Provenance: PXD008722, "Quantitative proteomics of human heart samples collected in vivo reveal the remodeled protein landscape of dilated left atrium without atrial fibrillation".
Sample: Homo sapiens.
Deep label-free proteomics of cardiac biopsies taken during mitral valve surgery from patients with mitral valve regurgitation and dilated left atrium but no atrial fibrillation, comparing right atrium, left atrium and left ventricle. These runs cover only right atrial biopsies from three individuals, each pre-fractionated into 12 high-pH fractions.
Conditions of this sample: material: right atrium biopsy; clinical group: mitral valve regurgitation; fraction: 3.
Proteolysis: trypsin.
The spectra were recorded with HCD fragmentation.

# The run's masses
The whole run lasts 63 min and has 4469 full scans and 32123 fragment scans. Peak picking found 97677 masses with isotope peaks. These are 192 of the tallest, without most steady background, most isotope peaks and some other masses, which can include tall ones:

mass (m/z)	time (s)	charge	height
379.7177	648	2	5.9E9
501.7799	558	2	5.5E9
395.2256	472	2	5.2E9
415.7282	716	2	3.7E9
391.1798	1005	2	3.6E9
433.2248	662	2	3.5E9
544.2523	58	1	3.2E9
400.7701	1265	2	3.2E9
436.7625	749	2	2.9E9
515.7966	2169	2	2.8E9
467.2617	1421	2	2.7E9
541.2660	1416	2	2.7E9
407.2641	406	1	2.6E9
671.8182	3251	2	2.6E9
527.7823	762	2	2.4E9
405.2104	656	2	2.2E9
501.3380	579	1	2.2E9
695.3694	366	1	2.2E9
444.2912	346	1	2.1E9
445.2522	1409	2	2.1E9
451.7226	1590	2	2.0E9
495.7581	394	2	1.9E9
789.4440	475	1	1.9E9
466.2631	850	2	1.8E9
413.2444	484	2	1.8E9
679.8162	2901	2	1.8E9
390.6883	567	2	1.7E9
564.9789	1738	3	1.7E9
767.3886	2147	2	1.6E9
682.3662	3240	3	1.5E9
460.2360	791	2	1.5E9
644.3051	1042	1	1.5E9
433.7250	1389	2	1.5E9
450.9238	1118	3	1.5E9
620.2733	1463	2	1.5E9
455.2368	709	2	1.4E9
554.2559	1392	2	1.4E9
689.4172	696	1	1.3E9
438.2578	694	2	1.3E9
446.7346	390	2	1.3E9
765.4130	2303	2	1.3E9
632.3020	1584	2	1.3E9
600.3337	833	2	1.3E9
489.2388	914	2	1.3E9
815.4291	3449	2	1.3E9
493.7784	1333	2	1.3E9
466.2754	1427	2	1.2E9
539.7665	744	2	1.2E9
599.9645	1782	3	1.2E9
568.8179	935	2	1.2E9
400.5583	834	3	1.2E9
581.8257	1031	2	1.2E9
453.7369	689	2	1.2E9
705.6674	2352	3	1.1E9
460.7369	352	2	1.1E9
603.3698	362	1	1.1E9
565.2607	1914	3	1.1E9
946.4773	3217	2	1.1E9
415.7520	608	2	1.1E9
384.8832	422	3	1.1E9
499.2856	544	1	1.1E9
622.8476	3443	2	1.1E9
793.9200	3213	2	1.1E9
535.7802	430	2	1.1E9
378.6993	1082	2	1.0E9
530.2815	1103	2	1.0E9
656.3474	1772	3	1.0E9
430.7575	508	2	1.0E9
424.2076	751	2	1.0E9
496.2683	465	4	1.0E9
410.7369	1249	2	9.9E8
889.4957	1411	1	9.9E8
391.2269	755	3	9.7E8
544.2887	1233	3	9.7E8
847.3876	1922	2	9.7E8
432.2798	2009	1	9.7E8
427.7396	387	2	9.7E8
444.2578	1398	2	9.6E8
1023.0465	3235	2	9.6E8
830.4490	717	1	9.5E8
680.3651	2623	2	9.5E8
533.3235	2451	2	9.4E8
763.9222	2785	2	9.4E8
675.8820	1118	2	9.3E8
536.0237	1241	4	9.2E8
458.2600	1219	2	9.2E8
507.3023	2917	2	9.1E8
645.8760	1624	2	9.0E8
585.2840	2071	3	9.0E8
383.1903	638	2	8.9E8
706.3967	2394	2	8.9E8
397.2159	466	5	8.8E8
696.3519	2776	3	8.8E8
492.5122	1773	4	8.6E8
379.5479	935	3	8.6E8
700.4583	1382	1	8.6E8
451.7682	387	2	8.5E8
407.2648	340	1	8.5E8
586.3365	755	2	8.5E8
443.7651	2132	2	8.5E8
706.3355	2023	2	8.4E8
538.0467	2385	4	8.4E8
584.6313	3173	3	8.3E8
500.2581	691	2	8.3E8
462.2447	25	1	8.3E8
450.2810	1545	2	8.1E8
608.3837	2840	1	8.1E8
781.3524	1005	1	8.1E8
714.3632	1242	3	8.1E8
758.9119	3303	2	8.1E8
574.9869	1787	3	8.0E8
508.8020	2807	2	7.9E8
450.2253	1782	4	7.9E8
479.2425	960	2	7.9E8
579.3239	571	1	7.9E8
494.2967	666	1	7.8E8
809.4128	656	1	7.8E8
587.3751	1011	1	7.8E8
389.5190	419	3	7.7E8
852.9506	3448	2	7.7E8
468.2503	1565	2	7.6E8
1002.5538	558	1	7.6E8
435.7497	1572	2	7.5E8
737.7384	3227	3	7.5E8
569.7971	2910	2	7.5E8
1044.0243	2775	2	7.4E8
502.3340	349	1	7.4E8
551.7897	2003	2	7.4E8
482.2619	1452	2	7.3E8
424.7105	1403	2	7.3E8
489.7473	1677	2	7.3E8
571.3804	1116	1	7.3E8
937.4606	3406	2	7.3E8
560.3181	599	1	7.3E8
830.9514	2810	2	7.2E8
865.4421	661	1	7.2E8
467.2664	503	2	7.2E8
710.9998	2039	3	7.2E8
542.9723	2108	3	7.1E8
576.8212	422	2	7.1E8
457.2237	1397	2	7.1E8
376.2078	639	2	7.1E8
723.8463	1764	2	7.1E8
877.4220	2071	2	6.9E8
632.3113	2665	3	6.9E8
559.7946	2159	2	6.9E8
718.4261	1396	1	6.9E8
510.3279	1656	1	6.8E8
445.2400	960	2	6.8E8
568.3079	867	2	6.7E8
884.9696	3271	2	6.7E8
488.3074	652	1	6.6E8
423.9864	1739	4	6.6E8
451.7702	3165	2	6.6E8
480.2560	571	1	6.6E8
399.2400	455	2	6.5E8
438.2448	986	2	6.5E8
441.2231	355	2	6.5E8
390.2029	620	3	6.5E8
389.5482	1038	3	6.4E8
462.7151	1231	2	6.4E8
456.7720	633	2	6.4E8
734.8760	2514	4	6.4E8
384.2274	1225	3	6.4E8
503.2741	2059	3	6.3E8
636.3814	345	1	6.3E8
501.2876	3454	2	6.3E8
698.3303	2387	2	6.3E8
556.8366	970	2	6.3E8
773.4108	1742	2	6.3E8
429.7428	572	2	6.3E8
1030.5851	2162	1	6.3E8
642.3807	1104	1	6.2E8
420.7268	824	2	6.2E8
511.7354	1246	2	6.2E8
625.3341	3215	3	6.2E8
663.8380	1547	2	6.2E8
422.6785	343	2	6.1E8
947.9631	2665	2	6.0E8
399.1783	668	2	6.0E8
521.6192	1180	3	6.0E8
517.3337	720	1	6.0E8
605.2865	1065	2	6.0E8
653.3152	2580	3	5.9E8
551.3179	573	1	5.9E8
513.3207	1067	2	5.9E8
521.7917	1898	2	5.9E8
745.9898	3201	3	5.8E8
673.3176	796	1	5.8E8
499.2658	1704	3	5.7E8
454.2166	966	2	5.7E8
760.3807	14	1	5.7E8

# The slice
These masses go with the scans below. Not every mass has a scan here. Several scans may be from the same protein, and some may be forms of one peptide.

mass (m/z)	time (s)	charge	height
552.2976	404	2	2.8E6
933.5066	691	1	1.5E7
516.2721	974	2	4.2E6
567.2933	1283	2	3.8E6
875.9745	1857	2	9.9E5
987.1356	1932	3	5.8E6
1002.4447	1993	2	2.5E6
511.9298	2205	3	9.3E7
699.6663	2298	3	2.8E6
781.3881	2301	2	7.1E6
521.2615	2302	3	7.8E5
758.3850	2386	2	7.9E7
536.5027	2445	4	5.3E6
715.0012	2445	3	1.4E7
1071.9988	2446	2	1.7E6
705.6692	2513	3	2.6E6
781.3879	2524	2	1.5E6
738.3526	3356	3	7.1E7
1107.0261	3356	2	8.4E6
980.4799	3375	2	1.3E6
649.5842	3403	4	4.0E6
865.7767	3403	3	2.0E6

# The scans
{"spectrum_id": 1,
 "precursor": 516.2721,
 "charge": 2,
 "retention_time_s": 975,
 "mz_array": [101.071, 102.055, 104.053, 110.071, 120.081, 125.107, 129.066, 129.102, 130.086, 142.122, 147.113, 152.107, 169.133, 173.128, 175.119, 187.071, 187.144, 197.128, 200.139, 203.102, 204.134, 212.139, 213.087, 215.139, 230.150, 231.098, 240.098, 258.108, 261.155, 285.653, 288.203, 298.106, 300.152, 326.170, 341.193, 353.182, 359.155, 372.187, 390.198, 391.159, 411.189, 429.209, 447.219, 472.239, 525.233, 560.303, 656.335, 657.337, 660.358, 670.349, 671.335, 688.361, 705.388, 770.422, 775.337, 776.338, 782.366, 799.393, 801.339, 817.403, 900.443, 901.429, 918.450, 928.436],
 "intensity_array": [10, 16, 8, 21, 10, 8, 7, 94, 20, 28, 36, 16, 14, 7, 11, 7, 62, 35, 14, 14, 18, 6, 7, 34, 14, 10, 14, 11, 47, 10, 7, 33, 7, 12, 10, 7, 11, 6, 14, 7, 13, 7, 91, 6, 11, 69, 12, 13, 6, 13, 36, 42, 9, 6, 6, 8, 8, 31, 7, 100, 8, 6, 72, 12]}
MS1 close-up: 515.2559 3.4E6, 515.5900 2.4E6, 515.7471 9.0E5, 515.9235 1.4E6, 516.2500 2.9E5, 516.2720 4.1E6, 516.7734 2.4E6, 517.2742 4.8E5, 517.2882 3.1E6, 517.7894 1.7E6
Peaks accounted for: 147.113 [y1], 204.134 [y2], 261.155 [y3], 390.198 [y4], 447.219 [y5], 560.303 [y6], 688.361 [y7], 817.403 [y8], 918.450 [y9], 215.139 [b2], 472.239 [b4], 129.102 [y1-H2O], 130.086 [y1-NH3], 372.187 [y4-H2O], 429.209 [y5-H2O], 670.349 [y7-H2O], 671.335 [y7-NH3], 799.393 [y8-H2O], 900.443 [y9-H2O], 901.429 [y9-NH3], 197.128 [b2-H2O], 326.170 [b3-H2O], 187.144 [a2], 187.071 [internal-GE], 203.102 [internal-TE-CO], 213.087 [internal-TE-H2O], 231.098 [internal-TE], 240.098 [internal-EQ-H2O], 258.108 [internal-EQ], 300.152 [internal-LGE], 359.155 [internal-TEQ], 101.071 [imm. Q], 102.055 [imm. E]
Call: LTEQLGEGGK, probability 0.99
Source protein: Myosin-6 (MYH6, P13533)

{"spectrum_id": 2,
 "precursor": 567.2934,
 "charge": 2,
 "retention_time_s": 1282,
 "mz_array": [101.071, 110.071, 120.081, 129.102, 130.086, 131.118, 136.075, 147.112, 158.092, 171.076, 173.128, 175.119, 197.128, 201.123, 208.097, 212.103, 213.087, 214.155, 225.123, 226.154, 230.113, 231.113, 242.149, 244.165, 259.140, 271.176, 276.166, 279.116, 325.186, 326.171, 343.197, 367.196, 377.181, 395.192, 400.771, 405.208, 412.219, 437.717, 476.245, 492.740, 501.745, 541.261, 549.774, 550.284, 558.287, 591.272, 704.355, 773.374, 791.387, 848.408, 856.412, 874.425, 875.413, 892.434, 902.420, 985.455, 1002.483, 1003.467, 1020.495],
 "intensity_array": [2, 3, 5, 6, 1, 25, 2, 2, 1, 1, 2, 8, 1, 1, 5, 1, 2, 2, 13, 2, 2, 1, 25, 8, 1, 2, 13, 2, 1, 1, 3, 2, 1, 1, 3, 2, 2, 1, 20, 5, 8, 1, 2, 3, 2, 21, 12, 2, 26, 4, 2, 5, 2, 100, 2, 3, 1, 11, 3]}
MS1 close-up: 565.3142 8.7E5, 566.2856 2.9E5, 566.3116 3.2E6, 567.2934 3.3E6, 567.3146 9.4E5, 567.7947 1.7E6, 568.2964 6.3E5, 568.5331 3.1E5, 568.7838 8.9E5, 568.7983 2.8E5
Peaks accounted for: 175.119 [y1], 276.166 [y2], 405.208 [y3], 476.245 [y4], 591.272 [y5], 704.355 [y6], 791.387 [y7], 892.434 [y8], 1020.495 [y9], 242.149 [b2], 343.197 [b3], 158.092 [y1-NH3], 259.140 [y2-NH3], 773.374 [y7-H2O], 874.425 [y8-H2O], 875.413 [y8-NH3], 437.717 [y8-H2O++], 1002.483 [y9-H2O], 1003.467 [y9-NH3], 501.745 [y9-H2O++], 225.123 [b2-NH3], 325.186 [b3-H2O], 326.171 [b3-NH3], 412.219 [b4-H2O], 214.155 [a2], 558.287 [precursor-H2O++], 173.128 [internal-SL-CO], 201.123 [internal-SL], 212.103 [internal-QT-H2O], 230.113 [internal-QT], 101.071 [imm. Q]
Call: LQTSLDAETR, probability 0.99
Source protein: Myosin-6 (MYH6, P13533) (or a close relative)

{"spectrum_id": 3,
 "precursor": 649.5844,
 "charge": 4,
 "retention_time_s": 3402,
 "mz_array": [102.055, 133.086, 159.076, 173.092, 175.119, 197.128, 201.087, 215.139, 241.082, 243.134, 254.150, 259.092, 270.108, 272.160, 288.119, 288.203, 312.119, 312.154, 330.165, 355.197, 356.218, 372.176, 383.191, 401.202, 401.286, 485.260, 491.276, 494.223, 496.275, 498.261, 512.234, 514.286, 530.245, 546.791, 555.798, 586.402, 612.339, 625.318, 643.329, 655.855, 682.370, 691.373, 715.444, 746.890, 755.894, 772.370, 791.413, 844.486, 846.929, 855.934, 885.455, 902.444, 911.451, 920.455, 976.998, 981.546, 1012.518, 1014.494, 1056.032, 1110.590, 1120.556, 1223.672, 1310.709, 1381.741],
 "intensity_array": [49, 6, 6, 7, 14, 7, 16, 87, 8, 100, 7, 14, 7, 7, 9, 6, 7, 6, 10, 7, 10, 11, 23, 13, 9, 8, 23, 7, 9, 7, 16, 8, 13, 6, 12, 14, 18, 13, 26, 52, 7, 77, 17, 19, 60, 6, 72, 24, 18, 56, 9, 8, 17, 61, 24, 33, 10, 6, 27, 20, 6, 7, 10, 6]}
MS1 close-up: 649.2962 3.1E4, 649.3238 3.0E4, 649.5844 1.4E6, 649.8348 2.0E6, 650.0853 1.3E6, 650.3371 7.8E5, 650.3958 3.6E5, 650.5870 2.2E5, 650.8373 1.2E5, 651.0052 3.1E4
Peaks accounted for: 175.119 [y1], 288.203 [y2], 401.286 [y3], 586.402 [y5], 715.444 [y6], 844.486 [y7], 981.546 [y8], 491.276 [y8++], 1110.590 [y9], 555.798 [y9++], 1223.672 [y10], 612.339 [y10++], 1310.709 [y11], 655.855 [y11++], 1381.741 [y12], 691.373 [y12++], 755.894 [y13++], 791.413 [y14++], 855.934 [y15++], 920.455 [y16++], 976.998 [y17++], 1012.518 [y18++], 1056.032 [y19++], 1120.556 [y20++], 243.134 [b2], 356.218 [b3], 485.260 [b4], 643.329 [b6], 885.455 [b8], 1014.494 [b9], 546.791 [y9-H2O++], 682.370 [y12-H2O++], 746.890 [y13-H2O++], 846.929 [y15-H2O++], 911.451 [y16-H2O++], 625.318 [b6-H2O], 215.139 [a2], 159.076 [internal-SA], 173.092 [internal-EA-CO], 201.087 [internal-EA], 241.082 [internal-EE-H2O], 254.150 [internal-SAL-H2O], 259.092 [internal-EE], 270.108 [internal-Q(deam)SA-H2O], 272.160 [internal-SAL], 288.119 [internal-Q(deam)SA], 312.154 [internal-LQ(deam)S-H2O], 330.165 [internal-LQ(deam)S], 372.176 [internal-ELQ(deam)], 401.202 [internal-LQ(deam)SA], 102.055 [imm. E]
Call: LELQ(deam)SALEEAEASLEHEEGKILR, probability 0.99
Source protein: Myosin-6 (MYH6, P13533)

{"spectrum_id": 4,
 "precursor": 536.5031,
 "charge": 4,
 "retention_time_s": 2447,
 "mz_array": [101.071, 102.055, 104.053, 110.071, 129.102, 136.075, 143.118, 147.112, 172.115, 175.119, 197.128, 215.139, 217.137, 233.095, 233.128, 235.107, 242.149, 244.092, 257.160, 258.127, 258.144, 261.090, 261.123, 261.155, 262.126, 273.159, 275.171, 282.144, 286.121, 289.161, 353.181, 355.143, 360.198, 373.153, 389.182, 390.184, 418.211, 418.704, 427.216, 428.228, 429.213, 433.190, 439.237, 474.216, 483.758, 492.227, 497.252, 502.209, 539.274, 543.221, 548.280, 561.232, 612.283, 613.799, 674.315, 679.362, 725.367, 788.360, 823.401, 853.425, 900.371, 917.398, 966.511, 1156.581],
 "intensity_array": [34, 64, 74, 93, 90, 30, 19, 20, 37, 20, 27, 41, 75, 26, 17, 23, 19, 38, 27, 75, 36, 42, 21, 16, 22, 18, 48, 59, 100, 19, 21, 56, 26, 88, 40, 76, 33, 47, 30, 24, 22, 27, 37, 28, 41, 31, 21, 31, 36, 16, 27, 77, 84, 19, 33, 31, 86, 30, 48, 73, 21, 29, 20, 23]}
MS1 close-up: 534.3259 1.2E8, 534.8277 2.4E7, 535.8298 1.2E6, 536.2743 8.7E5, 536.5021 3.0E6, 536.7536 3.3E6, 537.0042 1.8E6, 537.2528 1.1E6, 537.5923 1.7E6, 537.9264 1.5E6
Peaks accounted for: 175.119 [y1], 289.161 [y2], 360.198 [y3], 497.252 [y4], 612.283 [y5], 725.367 [y6], 853.425 [y7], 427.216 [y7++], 966.511 [y8], 483.758 [y8++], 548.280 [y9++], 613.799 [y10++], 389.182 [b3], 561.232 [b5], 674.315 [b6], 788.360 [b7], 917.398 [b8], 418.211 [y7-H2O++], 418.704 [y7-NH3++], 539.274 [y9-H2O++], 543.221 [b5-H2O], 900.371 [b8-NH3], 101.071 [imm. Q], 102.055 [imm. E], 104.053 [imm. M], 110.071 [imm. H]
Call: KMEGDLNEMEIQLS(fo)HANR, probability 0.90
Source protein: Myosin-6 (MYH6, P13533) (or a close relative)

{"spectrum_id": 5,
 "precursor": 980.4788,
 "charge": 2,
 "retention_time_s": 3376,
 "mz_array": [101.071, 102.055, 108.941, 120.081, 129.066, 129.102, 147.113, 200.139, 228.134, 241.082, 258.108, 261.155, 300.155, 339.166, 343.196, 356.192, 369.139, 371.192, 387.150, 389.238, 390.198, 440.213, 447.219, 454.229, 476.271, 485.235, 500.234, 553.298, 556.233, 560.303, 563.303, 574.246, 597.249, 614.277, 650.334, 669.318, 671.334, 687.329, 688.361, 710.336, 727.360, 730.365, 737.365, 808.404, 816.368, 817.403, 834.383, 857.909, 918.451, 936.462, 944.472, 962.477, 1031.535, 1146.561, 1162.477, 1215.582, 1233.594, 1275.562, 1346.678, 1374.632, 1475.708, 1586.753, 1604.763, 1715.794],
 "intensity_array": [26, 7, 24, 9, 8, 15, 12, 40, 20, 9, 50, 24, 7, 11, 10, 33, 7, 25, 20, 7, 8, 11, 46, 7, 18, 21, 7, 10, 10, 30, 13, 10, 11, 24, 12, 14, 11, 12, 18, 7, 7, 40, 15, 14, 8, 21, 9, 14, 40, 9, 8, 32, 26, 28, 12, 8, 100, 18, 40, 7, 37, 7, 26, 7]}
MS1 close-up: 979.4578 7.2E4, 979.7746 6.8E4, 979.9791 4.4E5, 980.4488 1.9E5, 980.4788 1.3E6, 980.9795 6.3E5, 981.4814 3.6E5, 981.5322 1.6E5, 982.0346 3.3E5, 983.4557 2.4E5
Against scan 1, this peptide measures about 928.41 Da heavier. Shared peaks include that scan's y1, y3, y4, y5, y6, y7, y8 and y9.
Peaks accounted for: 147.113 [y1], 261.155 [y3], 390.198 [y4], 447.219 [y5], 560.303 [y6], 688.361 [y7], 817.403 [y8], 918.451 [y9], 1031.535 [y10], 1146.561 [y11], 1233.594 [y12], 1346.678 [y13], 1475.708 [y14], 1604.763 [y15], 228.134 [b2], 356.192 [b3], 485.235 [b4], 614.277 [b5], 727.360 [b6], 129.102 [y1-H2O], 671.334 [y7-NH3], 1215.582 [y12-H2O], 1586.753 [y15-H2O], 1715.794 [y16-NH3], 857.909 [y16-H2O++], 339.166 [b3-NH3], 597.249 [b5-NH3], 710.336 [b6-NH3], 200.139 [a2], 258.108 [internal-QE], 300.155 [internal-LGE], 369.139 [internal-QEE-H2O], 371.192 [internal-LQE], 387.150 [internal-QEE], 500.234 [internal-LQEE], 101.071 [imm. Q], 102.055 [imm. E]
Call: NLQEEISDLTEQLGEGGK, probability 0.99
Source protein: Myosin-6 (MYH6, P13533)

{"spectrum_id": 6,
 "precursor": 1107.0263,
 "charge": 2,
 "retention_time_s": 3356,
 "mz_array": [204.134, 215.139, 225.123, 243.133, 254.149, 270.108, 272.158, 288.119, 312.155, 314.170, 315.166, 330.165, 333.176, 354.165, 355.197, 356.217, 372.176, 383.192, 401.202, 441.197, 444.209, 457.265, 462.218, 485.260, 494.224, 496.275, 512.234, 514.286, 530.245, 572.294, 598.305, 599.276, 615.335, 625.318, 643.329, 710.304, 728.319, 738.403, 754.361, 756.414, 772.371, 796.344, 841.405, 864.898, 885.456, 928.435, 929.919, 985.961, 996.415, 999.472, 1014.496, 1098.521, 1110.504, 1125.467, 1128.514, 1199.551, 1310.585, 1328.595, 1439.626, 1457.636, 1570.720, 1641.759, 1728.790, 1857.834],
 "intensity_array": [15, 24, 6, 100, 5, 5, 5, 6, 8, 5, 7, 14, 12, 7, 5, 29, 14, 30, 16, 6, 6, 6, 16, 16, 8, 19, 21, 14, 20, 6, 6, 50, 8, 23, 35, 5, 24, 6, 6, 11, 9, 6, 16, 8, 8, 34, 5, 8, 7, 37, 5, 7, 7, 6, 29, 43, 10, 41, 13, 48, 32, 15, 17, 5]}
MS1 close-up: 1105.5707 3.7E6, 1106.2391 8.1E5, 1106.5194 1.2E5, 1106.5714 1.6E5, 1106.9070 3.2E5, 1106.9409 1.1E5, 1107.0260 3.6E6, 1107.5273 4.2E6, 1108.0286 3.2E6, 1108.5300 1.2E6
Against scan 3, the neutral mass is about 382.27 Da lighter. Recurring here: that scan's b2, b3, b4, b6, b8 and b9. Moved by the same mass: that scan's y5 to 204.134 (y2 here), y6 to 333.176 (y3 here), y7 to 462.218 (y4 here), y8 to 599.276 (y5 here), y9 to 728.319 (y6 here).
Peaks accounted for: 204.134 [y2], 333.176 [y3], 462.218 [y4], 599.276 [y5], 728.319 [y6], 841.405 [y7], 928.435 [y8], 999.472 [y9], 1128.514 [y10], 1199.551 [y11], 1328.595 [y12], 1457.636 [y13], 1570.720 [y14], 1641.759 [y15], 1728.790 [y16], 864.898 [y16++], 1857.834 [y17], 985.961 [y18++], 243.133 [b2], 356.217 [b3], 485.260 [b4], 572.294 [b5], 643.329 [b6], 756.414 [b7], 885.456 [b8], 1014.496 [b9], 315.166 [y3-H2O], 444.209 [y4-H2O], 710.304 [y6-H2O], 1110.504 [y10-H2O], 1310.585 [y12-H2O], 1439.626 [y13-H2O], 225.123 [b2-H2O], 625.318 [b6-H2O], 738.403 [b7-H2O], 215.139 [a2], 457.265 [a4], 615.335 [a6], 1098.521 [precursor-NH3++], 254.149 [internal-SAL-H2O], 270.108 [internal-Q(deam)SA-H2O], 272.158 [internal-SAL], 288.119 [internal-Q(deam)SA], 312.155 [internal-LQ(deam)S-H2O], 314.170 [internal-ALE], 330.165 [internal-LQ(deam)S], 354.165 [internal-ELQ(deam)-H2O], 372.176 [internal-ELQ(deam)], 401.202 [internal-LQ(deam)SA]
Call: LELQ(deam)SALEEAEASLEHEEGK, probability 0.99
Source protein: Myosin-6 (MYH6, P13533)

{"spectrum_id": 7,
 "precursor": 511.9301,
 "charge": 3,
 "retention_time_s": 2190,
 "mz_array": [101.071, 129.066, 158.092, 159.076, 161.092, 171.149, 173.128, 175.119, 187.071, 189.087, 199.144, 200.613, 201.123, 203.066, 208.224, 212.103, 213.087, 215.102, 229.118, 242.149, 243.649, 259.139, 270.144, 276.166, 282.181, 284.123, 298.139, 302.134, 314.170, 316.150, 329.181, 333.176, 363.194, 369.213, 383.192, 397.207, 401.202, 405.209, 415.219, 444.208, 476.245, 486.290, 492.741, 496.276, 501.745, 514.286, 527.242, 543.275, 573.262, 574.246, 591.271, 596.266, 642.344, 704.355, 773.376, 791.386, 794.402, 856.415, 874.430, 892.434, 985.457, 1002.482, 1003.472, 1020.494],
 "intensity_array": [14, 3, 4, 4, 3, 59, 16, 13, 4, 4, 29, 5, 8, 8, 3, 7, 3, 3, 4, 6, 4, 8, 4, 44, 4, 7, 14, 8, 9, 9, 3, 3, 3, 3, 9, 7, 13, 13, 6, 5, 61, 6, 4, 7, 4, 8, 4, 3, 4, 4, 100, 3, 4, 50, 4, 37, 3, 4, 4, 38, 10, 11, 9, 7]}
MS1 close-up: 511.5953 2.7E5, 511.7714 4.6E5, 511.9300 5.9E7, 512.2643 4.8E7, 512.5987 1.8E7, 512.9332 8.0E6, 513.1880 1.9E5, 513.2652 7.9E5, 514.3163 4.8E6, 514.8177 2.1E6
Against scan 2, this peptide measures about 400.20 Da heavier. Shared peaks include scan 2's y2, y3, y4, y5, y6, y7, y8 and y9. Moved by the same mass: scan 2's b2 to 642.344 (b6 here).
Peaks accounted for: 175.119 [y1], 276.166 [y2], 405.209 [y3], 476.245 [y4], 591.271 [y5], 704.355 [y6], 791.386 [y7], 892.434 [y8], 1020.494 [y9], 199.144 [b2], 314.170 [b3], 401.202 [b4], 514.286 [b5], 642.344 [b6], 158.092 [y1-NH3], 259.139 [y2-NH3], 573.262 [y5-H2O], 574.246 [y5-NH3], 773.376 [y7-H2O], 874.430 [y8-H2O], 1002.482 [y9-H2O], 1003.472 [y9-NH3], 501.745 [y9-H2O++], 383.192 [b4-H2O], 496.276 [b5-H2O], 171.149 [a2], 486.290 [a5], 159.076 [internal-DA-CO], 161.092 [internal-TS-CO], 173.128 [internal-SL-CO], 187.071 [internal-DA], 189.087 [internal-TS], 201.123 [internal-SL], 203.066 [internal-DS], 215.102 [internal-VD], 229.118 [internal-LD], 242.149 [internal-LQ], 284.123 [internal-VDS-H2O], 298.139 [internal-DSL-H2O], 302.134 [internal-VDS], 316.150 [internal-DSL], 329.181 [internal-SLQ], 415.219 [internal-VDSL], 444.208 [internal-DSLQ], 101.071 [imm. Q]
Call: VVDSLQTSLDAETR, probability 0.99
Source protein: Myosin-6 (MYH6, P13533) (or a close relative)

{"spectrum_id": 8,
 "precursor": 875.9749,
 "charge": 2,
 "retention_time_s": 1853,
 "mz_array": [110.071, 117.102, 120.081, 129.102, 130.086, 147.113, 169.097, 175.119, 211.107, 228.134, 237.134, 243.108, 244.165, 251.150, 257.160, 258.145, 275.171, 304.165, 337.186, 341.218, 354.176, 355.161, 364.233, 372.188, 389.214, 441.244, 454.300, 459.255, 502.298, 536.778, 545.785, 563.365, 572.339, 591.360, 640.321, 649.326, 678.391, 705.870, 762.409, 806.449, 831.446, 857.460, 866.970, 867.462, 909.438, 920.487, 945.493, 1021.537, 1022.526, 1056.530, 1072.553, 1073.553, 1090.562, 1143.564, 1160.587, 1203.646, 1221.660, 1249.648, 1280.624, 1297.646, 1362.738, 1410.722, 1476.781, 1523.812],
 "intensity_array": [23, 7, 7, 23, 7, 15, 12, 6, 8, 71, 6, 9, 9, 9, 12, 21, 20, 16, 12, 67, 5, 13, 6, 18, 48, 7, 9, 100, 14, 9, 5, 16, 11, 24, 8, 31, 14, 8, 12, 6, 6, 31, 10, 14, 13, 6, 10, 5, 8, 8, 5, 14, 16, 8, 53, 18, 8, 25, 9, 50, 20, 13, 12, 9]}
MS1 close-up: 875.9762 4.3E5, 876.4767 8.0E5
Peaks accounted for: 147.113 [y1], 275.171 [y2], 389.214 [y3], 502.298 [y4], 831.446 [y7], 945.493 [y8], 1073.553 [y9], 1160.587 [y10], 1297.646 [y11], 649.326 [y11++], 1410.722 [y12], 705.870 [y12++], 1523.812 [y13], 762.409 [y13++], 228.134 [b2], 341.218 [b3], 454.300 [b4], 591.360 [b5], 678.391 [b6], 806.449 [b7], 920.487 [b8], 1021.537 [b9], 1249.648 [b11], 1362.738 [b12], 1476.781 [b13], 129.102 [y1-H2O], 130.086 [y1-NH3], 257.160 [y2-H2O], 258.145 [y2-NH3], 372.188 [y3-NH3], 1056.530 [y9-NH3], 1143.564 [y10-NH3], 1280.624 [y11-NH3], 640.321 [y11-H2O++], 211.107 [b2-NH3], 563.365 [a5], 1221.660 [a11], 866.970 [precursor-H2O++], 867.462 [precursor-NH3++], 243.108 [internal-QN], 251.150 [internal-LH], 364.233 [internal-LLH], 110.071 [imm. H]
Call: VQLLHSQNTS(fo)LINQK, probability 0.80
Source protein: Myosin-6 (MYH6, P13533) (or a close relative), if the peptide is right

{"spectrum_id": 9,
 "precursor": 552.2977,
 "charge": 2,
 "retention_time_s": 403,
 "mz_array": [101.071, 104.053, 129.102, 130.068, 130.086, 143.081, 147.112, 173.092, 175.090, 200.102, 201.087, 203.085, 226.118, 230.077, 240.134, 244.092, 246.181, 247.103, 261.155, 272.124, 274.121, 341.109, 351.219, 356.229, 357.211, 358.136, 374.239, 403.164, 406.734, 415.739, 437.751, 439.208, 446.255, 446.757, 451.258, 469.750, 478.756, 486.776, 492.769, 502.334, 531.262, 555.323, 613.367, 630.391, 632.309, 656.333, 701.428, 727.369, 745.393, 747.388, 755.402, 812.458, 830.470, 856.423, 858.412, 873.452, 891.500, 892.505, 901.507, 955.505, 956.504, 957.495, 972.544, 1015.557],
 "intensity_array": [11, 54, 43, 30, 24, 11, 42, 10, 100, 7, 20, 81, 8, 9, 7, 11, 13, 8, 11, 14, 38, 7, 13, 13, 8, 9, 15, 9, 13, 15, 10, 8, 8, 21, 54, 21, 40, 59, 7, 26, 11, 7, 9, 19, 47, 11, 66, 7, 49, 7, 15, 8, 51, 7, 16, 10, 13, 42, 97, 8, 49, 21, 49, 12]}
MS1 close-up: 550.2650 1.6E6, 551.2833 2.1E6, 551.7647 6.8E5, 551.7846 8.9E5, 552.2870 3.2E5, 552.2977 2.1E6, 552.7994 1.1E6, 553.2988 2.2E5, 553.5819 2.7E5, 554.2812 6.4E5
Peaks accounted for: 147.112 [y1], 246.181 [y2], 374.239 [y3], 502.334 [y4], 630.391 [y5], 701.428 [y6], 351.219 [y6++], 830.470 [y7], 415.739 [y7++], 901.507 [y8], 451.258 [y8++], 972.544 [y9], 486.776 [y9++], 203.085 [b2], 274.121 [b3], 403.164 [b4], 858.412 [b8], 129.102 [y1-H2O], 130.086 [y1-NH3], 356.229 [y3-H2O], 357.211 [y3-NH3], 613.367 [y5-NH3], 812.458 [y7-H2O], 406.734 [y7-H2O++], 175.090 [a2], 143.081 [internal-AA], 173.092 [internal-AE-CO], 200.102 [internal-AQ], 201.087 [internal-AE], 272.124 [internal-AAE], 101.071 [imm. Q], 104.053 [imm. M]
Call: MAAEAQKQVK, probability 0.99
Source protein: Myosin-6 (MYH6, P13533) (or a close relative)

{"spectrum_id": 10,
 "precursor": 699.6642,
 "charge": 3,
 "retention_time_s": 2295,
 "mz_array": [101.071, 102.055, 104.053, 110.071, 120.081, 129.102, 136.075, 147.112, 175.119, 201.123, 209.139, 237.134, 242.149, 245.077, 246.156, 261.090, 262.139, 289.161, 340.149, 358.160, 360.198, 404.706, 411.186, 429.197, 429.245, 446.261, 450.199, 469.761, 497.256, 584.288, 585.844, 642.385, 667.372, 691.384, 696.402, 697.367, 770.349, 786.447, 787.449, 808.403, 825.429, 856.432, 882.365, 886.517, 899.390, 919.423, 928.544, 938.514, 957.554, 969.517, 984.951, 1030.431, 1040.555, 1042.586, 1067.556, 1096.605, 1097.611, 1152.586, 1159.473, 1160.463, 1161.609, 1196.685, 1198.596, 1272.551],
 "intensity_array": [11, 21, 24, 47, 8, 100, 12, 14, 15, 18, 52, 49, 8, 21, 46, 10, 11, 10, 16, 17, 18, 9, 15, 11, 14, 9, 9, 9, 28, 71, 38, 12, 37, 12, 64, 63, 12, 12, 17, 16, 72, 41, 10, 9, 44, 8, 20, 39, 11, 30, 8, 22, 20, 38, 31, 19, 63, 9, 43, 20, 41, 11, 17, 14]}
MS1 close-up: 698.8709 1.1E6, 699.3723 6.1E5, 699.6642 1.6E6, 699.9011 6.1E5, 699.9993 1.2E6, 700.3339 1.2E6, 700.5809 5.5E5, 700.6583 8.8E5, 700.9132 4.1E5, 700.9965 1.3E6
Relative to scan 4, this peptide measures about 46.01 Da lighter. Shared peaks include scan 4's y1, y2, y3 and y4.
Peaks accounted for: 175.119 [y1], 289.161 [y2], 360.198 [y3], 497.256 [y4], 584.288 [y5], 697.367 [y6], 825.429 [y7], 938.514 [y8], 469.761 [y8++], 1067.556 [y9], 1198.596 [y10], 919.423 [y16++], 984.951 [y17++], 770.349 [b7], 899.390 [b8], 450.199 [b8++], 1030.431 [b9], 1159.473 [b10], 1272.551 [b11], 808.403 [y7-NH3], 404.706 [y7-NH3++], 882.365 [b8-NH3], 101.071 [imm. Q], 102.055 [imm. E], 104.053 [imm. M], 110.071 [imm. H]
Call: KMEGD(-h2o)LNEMEIQLSHANR, probability 0.70 or KME(-h2o)GDLNEMEIQLSHANR, probability 0.10
Source protein: Myosin-6 (MYH6, P13533) (or a close relative), if the peptide is right

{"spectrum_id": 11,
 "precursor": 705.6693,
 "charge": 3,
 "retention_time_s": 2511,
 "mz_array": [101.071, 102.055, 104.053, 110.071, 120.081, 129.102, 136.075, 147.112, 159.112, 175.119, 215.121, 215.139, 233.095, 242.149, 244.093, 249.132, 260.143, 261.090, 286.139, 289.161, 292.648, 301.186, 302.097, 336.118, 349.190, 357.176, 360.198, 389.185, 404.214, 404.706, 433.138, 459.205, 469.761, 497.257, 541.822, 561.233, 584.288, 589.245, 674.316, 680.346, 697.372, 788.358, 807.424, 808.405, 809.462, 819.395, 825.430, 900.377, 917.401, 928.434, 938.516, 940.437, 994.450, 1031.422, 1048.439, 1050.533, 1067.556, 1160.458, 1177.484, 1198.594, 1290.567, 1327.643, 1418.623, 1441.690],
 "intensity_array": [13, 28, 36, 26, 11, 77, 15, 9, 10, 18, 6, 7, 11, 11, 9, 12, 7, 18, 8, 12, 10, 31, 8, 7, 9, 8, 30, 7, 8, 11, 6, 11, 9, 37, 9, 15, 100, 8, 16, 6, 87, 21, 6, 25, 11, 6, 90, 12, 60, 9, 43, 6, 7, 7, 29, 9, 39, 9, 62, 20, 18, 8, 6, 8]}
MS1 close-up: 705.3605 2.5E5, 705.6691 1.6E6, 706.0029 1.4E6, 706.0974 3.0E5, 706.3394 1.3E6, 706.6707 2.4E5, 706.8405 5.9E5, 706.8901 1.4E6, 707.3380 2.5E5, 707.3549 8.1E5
Relative to scan 4, the neutral mass is about 28.00 Da lighter. Recurring here: that scan's b5, b6, b7, b8, y1, y2, y3 and y4. Moved by the same mass, divided by the ion's charge: that scan's y5 to 584.288, y6 to 697.372, y7 to 825.430, y8 to 938.516, y8++ to 469.761.
Peaks accounted for: 175.119 [y1], 289.161 [y2], 360.198 [y3], 497.257 [y4], 249.132 [y4++], 584.288 [y5], 292.648 [y5++], 697.372 [y6], 349.190 [y6++], 825.430 [y7], 938.516 [y8], 469.761 [y8++], 1067.556 [y9], 1198.594 [y10], 1327.643 [y11], 1441.690 [y12], 928.434 [y16++], 260.143 [b2], 389.185 [b3], 561.233 [b5], 674.316 [b6], 788.358 [b7], 917.401 [b8], 459.205 [b8++], 1048.439 [b9], 1177.484 [b10], 589.245 [b10++], 1290.567 [b11], 1418.623 [b12], 680.346 [y6-NH3], 807.424 [y7-H2O], 808.405 [y7-NH3], 404.214 [y7-H2O++], 404.706 [y7-NH3++], 1050.533 [y9-NH3], 900.377 [b8-NH3], 1031.422 [b9-NH3], 1160.458 [b10-NH3], 233.095 [internal-ME-CO], 242.149 [internal-IQ], 244.093 [internal-NE], 261.090 [internal-ME], 286.139 [internal-GDL], 302.097 [internal-EGD], 357.176 [internal-LNE], 433.138 [internal-MEGD], 101.071 [imm. Q], 102.055 [imm. E], 104.053 [imm. M], 110.071 [imm. H]
Call: KMEGDLNEMEIQLSHANR, probability 0.99
Source protein: Myosin-6 (MYH6, P13533) (or a close relative)

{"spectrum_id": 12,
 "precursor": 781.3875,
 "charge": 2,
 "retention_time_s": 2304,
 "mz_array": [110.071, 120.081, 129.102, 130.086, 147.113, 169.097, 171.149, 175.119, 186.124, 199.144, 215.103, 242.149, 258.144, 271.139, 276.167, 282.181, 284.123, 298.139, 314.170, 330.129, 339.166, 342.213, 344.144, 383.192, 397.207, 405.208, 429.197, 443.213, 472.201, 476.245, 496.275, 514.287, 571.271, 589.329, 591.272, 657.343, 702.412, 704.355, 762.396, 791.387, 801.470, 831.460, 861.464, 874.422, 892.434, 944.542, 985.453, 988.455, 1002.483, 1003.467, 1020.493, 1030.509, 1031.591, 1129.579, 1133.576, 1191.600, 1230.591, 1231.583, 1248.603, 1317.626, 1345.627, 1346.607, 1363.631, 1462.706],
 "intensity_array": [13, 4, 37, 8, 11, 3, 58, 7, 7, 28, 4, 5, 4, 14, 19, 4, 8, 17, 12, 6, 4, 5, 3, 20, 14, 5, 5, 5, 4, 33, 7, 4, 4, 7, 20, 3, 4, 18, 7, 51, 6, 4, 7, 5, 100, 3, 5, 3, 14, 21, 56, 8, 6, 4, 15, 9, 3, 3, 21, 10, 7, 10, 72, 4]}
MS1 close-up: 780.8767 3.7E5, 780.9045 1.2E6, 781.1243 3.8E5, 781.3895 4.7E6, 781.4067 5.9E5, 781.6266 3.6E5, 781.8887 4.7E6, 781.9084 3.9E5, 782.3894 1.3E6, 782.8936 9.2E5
Relative to scan 7, this peptide measures about 27.99 Da heavier. Recurring here: that scan's y2, y3, y4, y5, y6, y7, y8 and y9. Shifted by that mass: scan 7's b4 to 429.197.
Peaks accounted for: 175.119 [y1], 276.167 [y2], 405.208 [y3], 476.245 [y4], 591.272 [y5], 704.355 [y6], 791.387 [y7], 892.434 [y8], 1020.493 [y9], 1133.576 [y10], 1248.603 [y11], 1363.631 [y12], 1462.706 [y13], 199.144 [b2], 314.170 [b3], 429.197 [b4], 874.422 [y8-H2O], 1002.483 [y9-H2O], 1003.467 [y9-NH3], 1230.591 [y11-H2O], 1231.583 [y11-NH3], 1345.627 [y12-H2O], 1346.607 [y12-NH3], 171.149 [a2], 215.103 [internal-VD], 242.149 [internal-LQ], 330.129 [internal-VDS(fo)], 344.144 [internal-DS(fo)L], 443.213 [internal-VDS(fo)L], 472.201 [internal-DS(fo)LQ]
Call: VVDS(fo)LQTSLDAETR, probability 0.90
Source protein: Myosin-6 (MYH6, P13533) (or a close relative)

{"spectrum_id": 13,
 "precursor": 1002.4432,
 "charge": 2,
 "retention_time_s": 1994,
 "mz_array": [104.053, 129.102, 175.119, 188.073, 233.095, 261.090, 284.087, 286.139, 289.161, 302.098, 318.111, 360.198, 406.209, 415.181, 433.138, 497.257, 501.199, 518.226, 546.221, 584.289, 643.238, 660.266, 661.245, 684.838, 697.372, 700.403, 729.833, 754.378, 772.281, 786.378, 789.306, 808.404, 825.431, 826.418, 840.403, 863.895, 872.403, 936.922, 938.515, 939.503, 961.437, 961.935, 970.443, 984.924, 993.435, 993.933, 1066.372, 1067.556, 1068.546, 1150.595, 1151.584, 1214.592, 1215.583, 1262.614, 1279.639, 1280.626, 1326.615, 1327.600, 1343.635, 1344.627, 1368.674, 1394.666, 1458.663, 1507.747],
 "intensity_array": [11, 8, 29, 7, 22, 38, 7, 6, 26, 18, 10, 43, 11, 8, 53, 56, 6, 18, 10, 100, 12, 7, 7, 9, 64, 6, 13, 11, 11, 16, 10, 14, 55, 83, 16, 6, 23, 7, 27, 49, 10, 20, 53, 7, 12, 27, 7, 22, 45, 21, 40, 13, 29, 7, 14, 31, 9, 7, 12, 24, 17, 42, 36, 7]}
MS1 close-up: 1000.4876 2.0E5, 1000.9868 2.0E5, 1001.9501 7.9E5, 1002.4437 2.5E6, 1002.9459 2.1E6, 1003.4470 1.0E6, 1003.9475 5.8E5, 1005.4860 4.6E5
Peaks accounted for: 175.119 [y1], 289.161 [y2], 360.198 [y3], 497.257 [y4], 584.289 [y5], 697.372 [y6], 825.431 [y7], 938.515 [y8], 1067.556 [y9], 1214.592 [y10], 1343.635 [y11], 1458.663 [y12], 729.833 [y12++], 786.378 [y13++], 872.403 [y15++], 936.922 [y16++], 261.090 [b2], 318.111 [b3], 433.138 [b4], 546.221 [b5], 661.245 [b6], 1066.372 [b9], 808.404 [y7-NH3], 1150.595 [y10-CH4SO], 1279.639 [y11-CH4SO], 1326.615 [y11-NH3], 1394.666 [y12-CH4SO], 1507.747 [y13-CH4SO], 754.378 [y13-CH4SO++], 840.403 [y15-CH4SO++], 863.895 [y15-NH3++], 643.238 [b6-H2O], 772.281 [b7-H2O], 233.095 [a2], 518.226 [a5], 970.443 [precursor-CH4SO++], 993.435 [precursor-H2O++], 993.933 [precursor-NH3++], 284.087 [internal-EGD-H2O], 286.139 [internal-GDL], 302.098 [internal-EGD], 415.181 [internal-EGDL], 104.053 [imm. M]
Call: MEGDLN(deam)EM(ox)EIQLSHANR, probability 0.40 or MEGDLNEM(ox)EIQ(deam)LSHANR, probability 0.35
Source protein: Myosin-6 (MYH6, P13533) (or a close relative), if the peptide is right

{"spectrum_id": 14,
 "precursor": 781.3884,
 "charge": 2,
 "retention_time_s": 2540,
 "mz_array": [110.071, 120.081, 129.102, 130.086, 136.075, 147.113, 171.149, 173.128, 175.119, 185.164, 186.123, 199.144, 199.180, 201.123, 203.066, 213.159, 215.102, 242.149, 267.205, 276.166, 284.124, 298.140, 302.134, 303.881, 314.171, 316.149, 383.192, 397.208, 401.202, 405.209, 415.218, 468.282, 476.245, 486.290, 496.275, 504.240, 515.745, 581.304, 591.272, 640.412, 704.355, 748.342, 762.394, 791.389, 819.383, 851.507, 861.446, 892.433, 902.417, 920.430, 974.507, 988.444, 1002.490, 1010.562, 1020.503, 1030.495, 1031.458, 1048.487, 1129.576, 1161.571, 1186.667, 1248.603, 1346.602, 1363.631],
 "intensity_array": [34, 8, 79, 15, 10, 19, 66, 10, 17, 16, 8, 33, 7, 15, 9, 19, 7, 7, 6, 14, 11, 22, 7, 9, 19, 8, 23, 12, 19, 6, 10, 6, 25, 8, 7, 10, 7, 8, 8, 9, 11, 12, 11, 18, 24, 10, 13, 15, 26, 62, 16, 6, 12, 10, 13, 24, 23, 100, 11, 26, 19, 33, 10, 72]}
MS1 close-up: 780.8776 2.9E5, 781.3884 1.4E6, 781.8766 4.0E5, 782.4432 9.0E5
Same precursor as scan 12, but 4 min later. A modification may sit on another residue here, which would move the fragments between the two sites. Shared peaks include scan 12's y1, y2, y3, y4, y5, y6, y11 and y12.
Peaks accounted for: 175.119 [y1], 276.166 [y2], 405.209 [y3], 476.245 [y4], 591.272 [y5], 704.355 [y6], 819.383 [y7], 920.430 [y8], 1048.487 [y9], 1161.571 [y10], 1248.603 [y11], 1363.631 [y12], 199.144 [b2], 314.171 [b3], 401.202 [b4], 902.417 [y8-H2O], 1031.458 [y9-NH3], 515.745 [y9-H2O++], 1346.602 [y12-NH3], 383.192 [b4-H2O], 496.275 [b5-H2O], 171.149 [a2], 173.128 [internal-SL-CO], 201.123 [internal-SL], 203.066 [internal-DS], 215.102 [internal-VD], 242.149 [internal-LQ], 284.124 [internal-VDS-H2O], 298.140 [internal-DSL-H2O], 302.134 [internal-VDS], 316.149 [internal-DSL], 415.218 [internal-VDSL]
Call: VVDSLQTS(fo)LDAETR, probability 0.65 or VVDSLQT(fo)SLDAETR, probability 0.25
Source protein: Myosin-6 (MYH6, P13533) (or a close relative)

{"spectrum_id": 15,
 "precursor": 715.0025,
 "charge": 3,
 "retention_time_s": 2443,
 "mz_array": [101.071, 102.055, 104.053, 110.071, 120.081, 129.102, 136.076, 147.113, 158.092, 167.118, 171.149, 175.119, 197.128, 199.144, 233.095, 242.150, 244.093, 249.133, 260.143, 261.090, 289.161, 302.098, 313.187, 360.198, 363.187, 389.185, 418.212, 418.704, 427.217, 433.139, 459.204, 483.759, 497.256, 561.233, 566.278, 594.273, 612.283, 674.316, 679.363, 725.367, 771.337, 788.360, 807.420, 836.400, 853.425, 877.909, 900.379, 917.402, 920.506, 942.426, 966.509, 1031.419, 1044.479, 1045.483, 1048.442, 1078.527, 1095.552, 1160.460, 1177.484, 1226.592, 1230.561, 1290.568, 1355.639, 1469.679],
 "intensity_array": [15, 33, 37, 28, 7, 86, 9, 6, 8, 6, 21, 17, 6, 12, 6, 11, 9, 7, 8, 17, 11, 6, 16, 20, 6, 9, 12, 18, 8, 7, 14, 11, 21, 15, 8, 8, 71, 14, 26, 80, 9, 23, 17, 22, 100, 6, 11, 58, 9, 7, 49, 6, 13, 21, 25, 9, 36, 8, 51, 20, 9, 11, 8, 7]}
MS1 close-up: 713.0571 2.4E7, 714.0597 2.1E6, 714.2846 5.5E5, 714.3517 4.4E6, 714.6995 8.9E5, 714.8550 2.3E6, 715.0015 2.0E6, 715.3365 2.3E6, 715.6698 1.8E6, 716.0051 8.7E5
The same neutral mass as scan 4, in a different charge state and at about the same time. The peaks in common include that scan's y3, y4, y5, y6, y7, y7++, y8 and y8++.
Peaks accounted for: 175.119 [y1], 289.161 [y2], 360.198 [y3], 497.256 [y4], 249.133 [y4++], 612.283 [y5], 725.367 [y6], 363.187 [y6++], 853.425 [y7], 427.217 [y7++], 966.509 [y8], 483.759 [y8++], 1095.552 [y9], 1226.592 [y10], 1355.639 [y11], 1469.679 [y12], 877.909 [y15++], 942.426 [y16++], 260.143 [b2], 389.185 [b3], 561.233 [b5], 674.316 [b6], 788.360 [b7], 917.402 [b8], 459.204 [b8++], 1048.442 [b9], 1177.484 [b10], 1290.568 [b11], 158.092 [y1-NH3], 594.273 [y5-H2O], 836.400 [y7-NH3], 418.212 [y7-H2O++], 418.704 [y7-NH3++], 1078.527 [y9-NH3], 771.337 [b7-NH3], 900.379 [b8-NH3], 1031.419 [b9-NH3], 1160.460 [b10-NH3], 233.095 [internal-ME-CO], 242.150 [internal-IQ], 244.093 [internal-NE], 261.090 [internal-ME], 302.098 [internal-EGD], 433.139 [internal-MEGD], 101.071 [imm. Q], 102.055 [imm. E], 104.053 [imm. M], 110.071 [imm. H]
Call: KMEGDLNEMEIQLS(fo)HANR, probability 0.90
Source protein: Myosin-6 (MYH6, P13533) (or a close relative)

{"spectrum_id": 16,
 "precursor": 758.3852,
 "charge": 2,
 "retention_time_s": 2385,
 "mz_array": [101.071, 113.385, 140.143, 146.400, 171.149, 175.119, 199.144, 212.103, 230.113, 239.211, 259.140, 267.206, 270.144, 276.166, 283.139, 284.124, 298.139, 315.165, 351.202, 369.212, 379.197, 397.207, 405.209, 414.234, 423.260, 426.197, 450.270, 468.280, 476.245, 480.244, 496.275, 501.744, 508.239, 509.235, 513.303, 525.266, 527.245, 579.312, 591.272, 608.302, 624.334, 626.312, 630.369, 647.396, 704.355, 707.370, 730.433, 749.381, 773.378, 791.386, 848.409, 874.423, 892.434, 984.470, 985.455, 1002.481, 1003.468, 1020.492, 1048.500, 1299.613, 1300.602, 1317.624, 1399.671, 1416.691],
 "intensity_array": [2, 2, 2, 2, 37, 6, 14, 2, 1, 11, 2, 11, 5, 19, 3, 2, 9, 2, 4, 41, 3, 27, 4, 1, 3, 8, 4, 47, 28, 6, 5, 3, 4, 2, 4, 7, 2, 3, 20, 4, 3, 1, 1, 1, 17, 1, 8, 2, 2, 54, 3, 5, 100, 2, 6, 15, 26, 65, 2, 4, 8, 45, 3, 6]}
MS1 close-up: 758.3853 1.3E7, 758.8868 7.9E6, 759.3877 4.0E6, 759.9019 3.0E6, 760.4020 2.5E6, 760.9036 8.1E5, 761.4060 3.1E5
Against scan 7, this peptide measures about 18.01 Da lighter. Recurring here: that scan's y2, y3, y4, y5, y6, y7, y8 and y9. Moved by the same mass: scan 7's b5 to 496.275, b6 to 624.334.
Peaks accounted for: 175.119 [y1], 276.166 [y2], 405.209 [y3], 476.245 [y4], 591.272 [y5], 704.355 [y6], 791.386 [y7], 892.434 [y8], 1020.492 [y9], 1317.624 [y12], 1416.691 [y13], 199.144 [b2], 496.275 [b5], 624.334 [b6], 259.140 [y2-NH3], 773.378 [y7-H2O], 874.423 [y8-H2O], 1002.481 [y9-H2O], 1003.468 [y9-NH3], 501.744 [y9-H2O++], 1299.613 [y12-H2O], 1300.602 [y12-NH3], 1399.671 [y13-NH3], 707.370 [b7-H2O], 171.149 [a2], 468.280 [a5], 749.381 [precursor-H2O++], 212.103 [internal-QT-H2O], 230.113 [internal-QT], 284.124 [internal-VD(-h2o)S], 298.139 [internal-D(-h2o)SL], 397.207 [internal-VD(-h2o)SL], 426.197 [internal-D(-h2o)SLQ], 101.071 [imm. Q]
Call: VVD(-h2o)SLQTSLDAETR, probability 0.75 or VVDS(-h2o)LQTSLDAETR, probability 0.10
Source protein: Myosin-6 (MYH6, P13533) (or a close relative)

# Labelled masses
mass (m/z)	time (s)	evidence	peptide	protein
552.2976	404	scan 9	MAAEAQKQVK	MYH6 (or a close relative)
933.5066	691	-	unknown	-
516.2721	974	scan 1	LTEQLGEGGK	MYH6
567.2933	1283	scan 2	LQTSLDAETR	MYH6 (or a close relative)
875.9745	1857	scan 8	VQLLHSQNTS(fo)LINQK (uncertain)	MYH6 (or a close relative), if the peptide is right
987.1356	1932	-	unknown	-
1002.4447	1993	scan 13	MEGDLN(deam)EM(ox)EIQLSHANR (only a guess)	MYH6 (or a close relative), if the peptide is right
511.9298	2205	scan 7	VVDSLQTSLDAETR	MYH6 (or a close relative)
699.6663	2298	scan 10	KMEGD(-h2o)LNEMEIQLSHANR (uncertain)	MYH6 (or a close relative), if the peptide is right
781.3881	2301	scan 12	VVDS(fo)LQTSLDAETR	MYH6 (or a close relative)
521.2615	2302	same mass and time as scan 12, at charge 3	VVDS(fo)LQTSLDAETR	MYH6 (or a close relative)
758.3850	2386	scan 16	VVD(-h2o)SLQTSLDAETR (site uncertain)	MYH6 (or a close relative)
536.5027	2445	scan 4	KMEGDLNEMEIQLS(fo)HANR	MYH6 (or a close relative)
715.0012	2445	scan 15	KMEGDLNEMEIQLS(fo)HANR	MYH6 (or a close relative)
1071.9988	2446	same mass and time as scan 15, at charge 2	KMEGDLNEMEIQLS(fo)HANR	MYH6 (or a close relative)
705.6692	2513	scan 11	KMEGDLNEMEIQLSHANR	MYH6 (or a close relative)
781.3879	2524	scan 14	VVDSLQTS(fo)LDAETR (site uncertain)	MYH6 (or a close relative)
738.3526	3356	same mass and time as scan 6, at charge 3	LELQ(deam)SALEEAEASLEHEEGK	MYH6
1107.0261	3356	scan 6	LELQ(deam)SALEEAEASLEHEEGK	MYH6
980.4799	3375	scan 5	NLQEEISDLTEQLGEGGK	MYH6
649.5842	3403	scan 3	LELQ(deam)SALEEAEASLEHEEGKILR	MYH6
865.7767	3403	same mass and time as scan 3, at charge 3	LELQ(deam)SALEEAEASLEHEEGKILR	MYH6

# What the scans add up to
- Scans 1, 2, 3, 4, 5, 6, 7, 9, 11, 12, 14, 15 and 16: 8 peptides of Myosin-6 (MYH6, P13533). These scans cover residues 1506-1523, 1540-1562, 1595-1608 and 1619-1646 of its 1939 residues. 4 of the peptides could also come from a close relative. Scans 8, 10 and 13 may belong here too.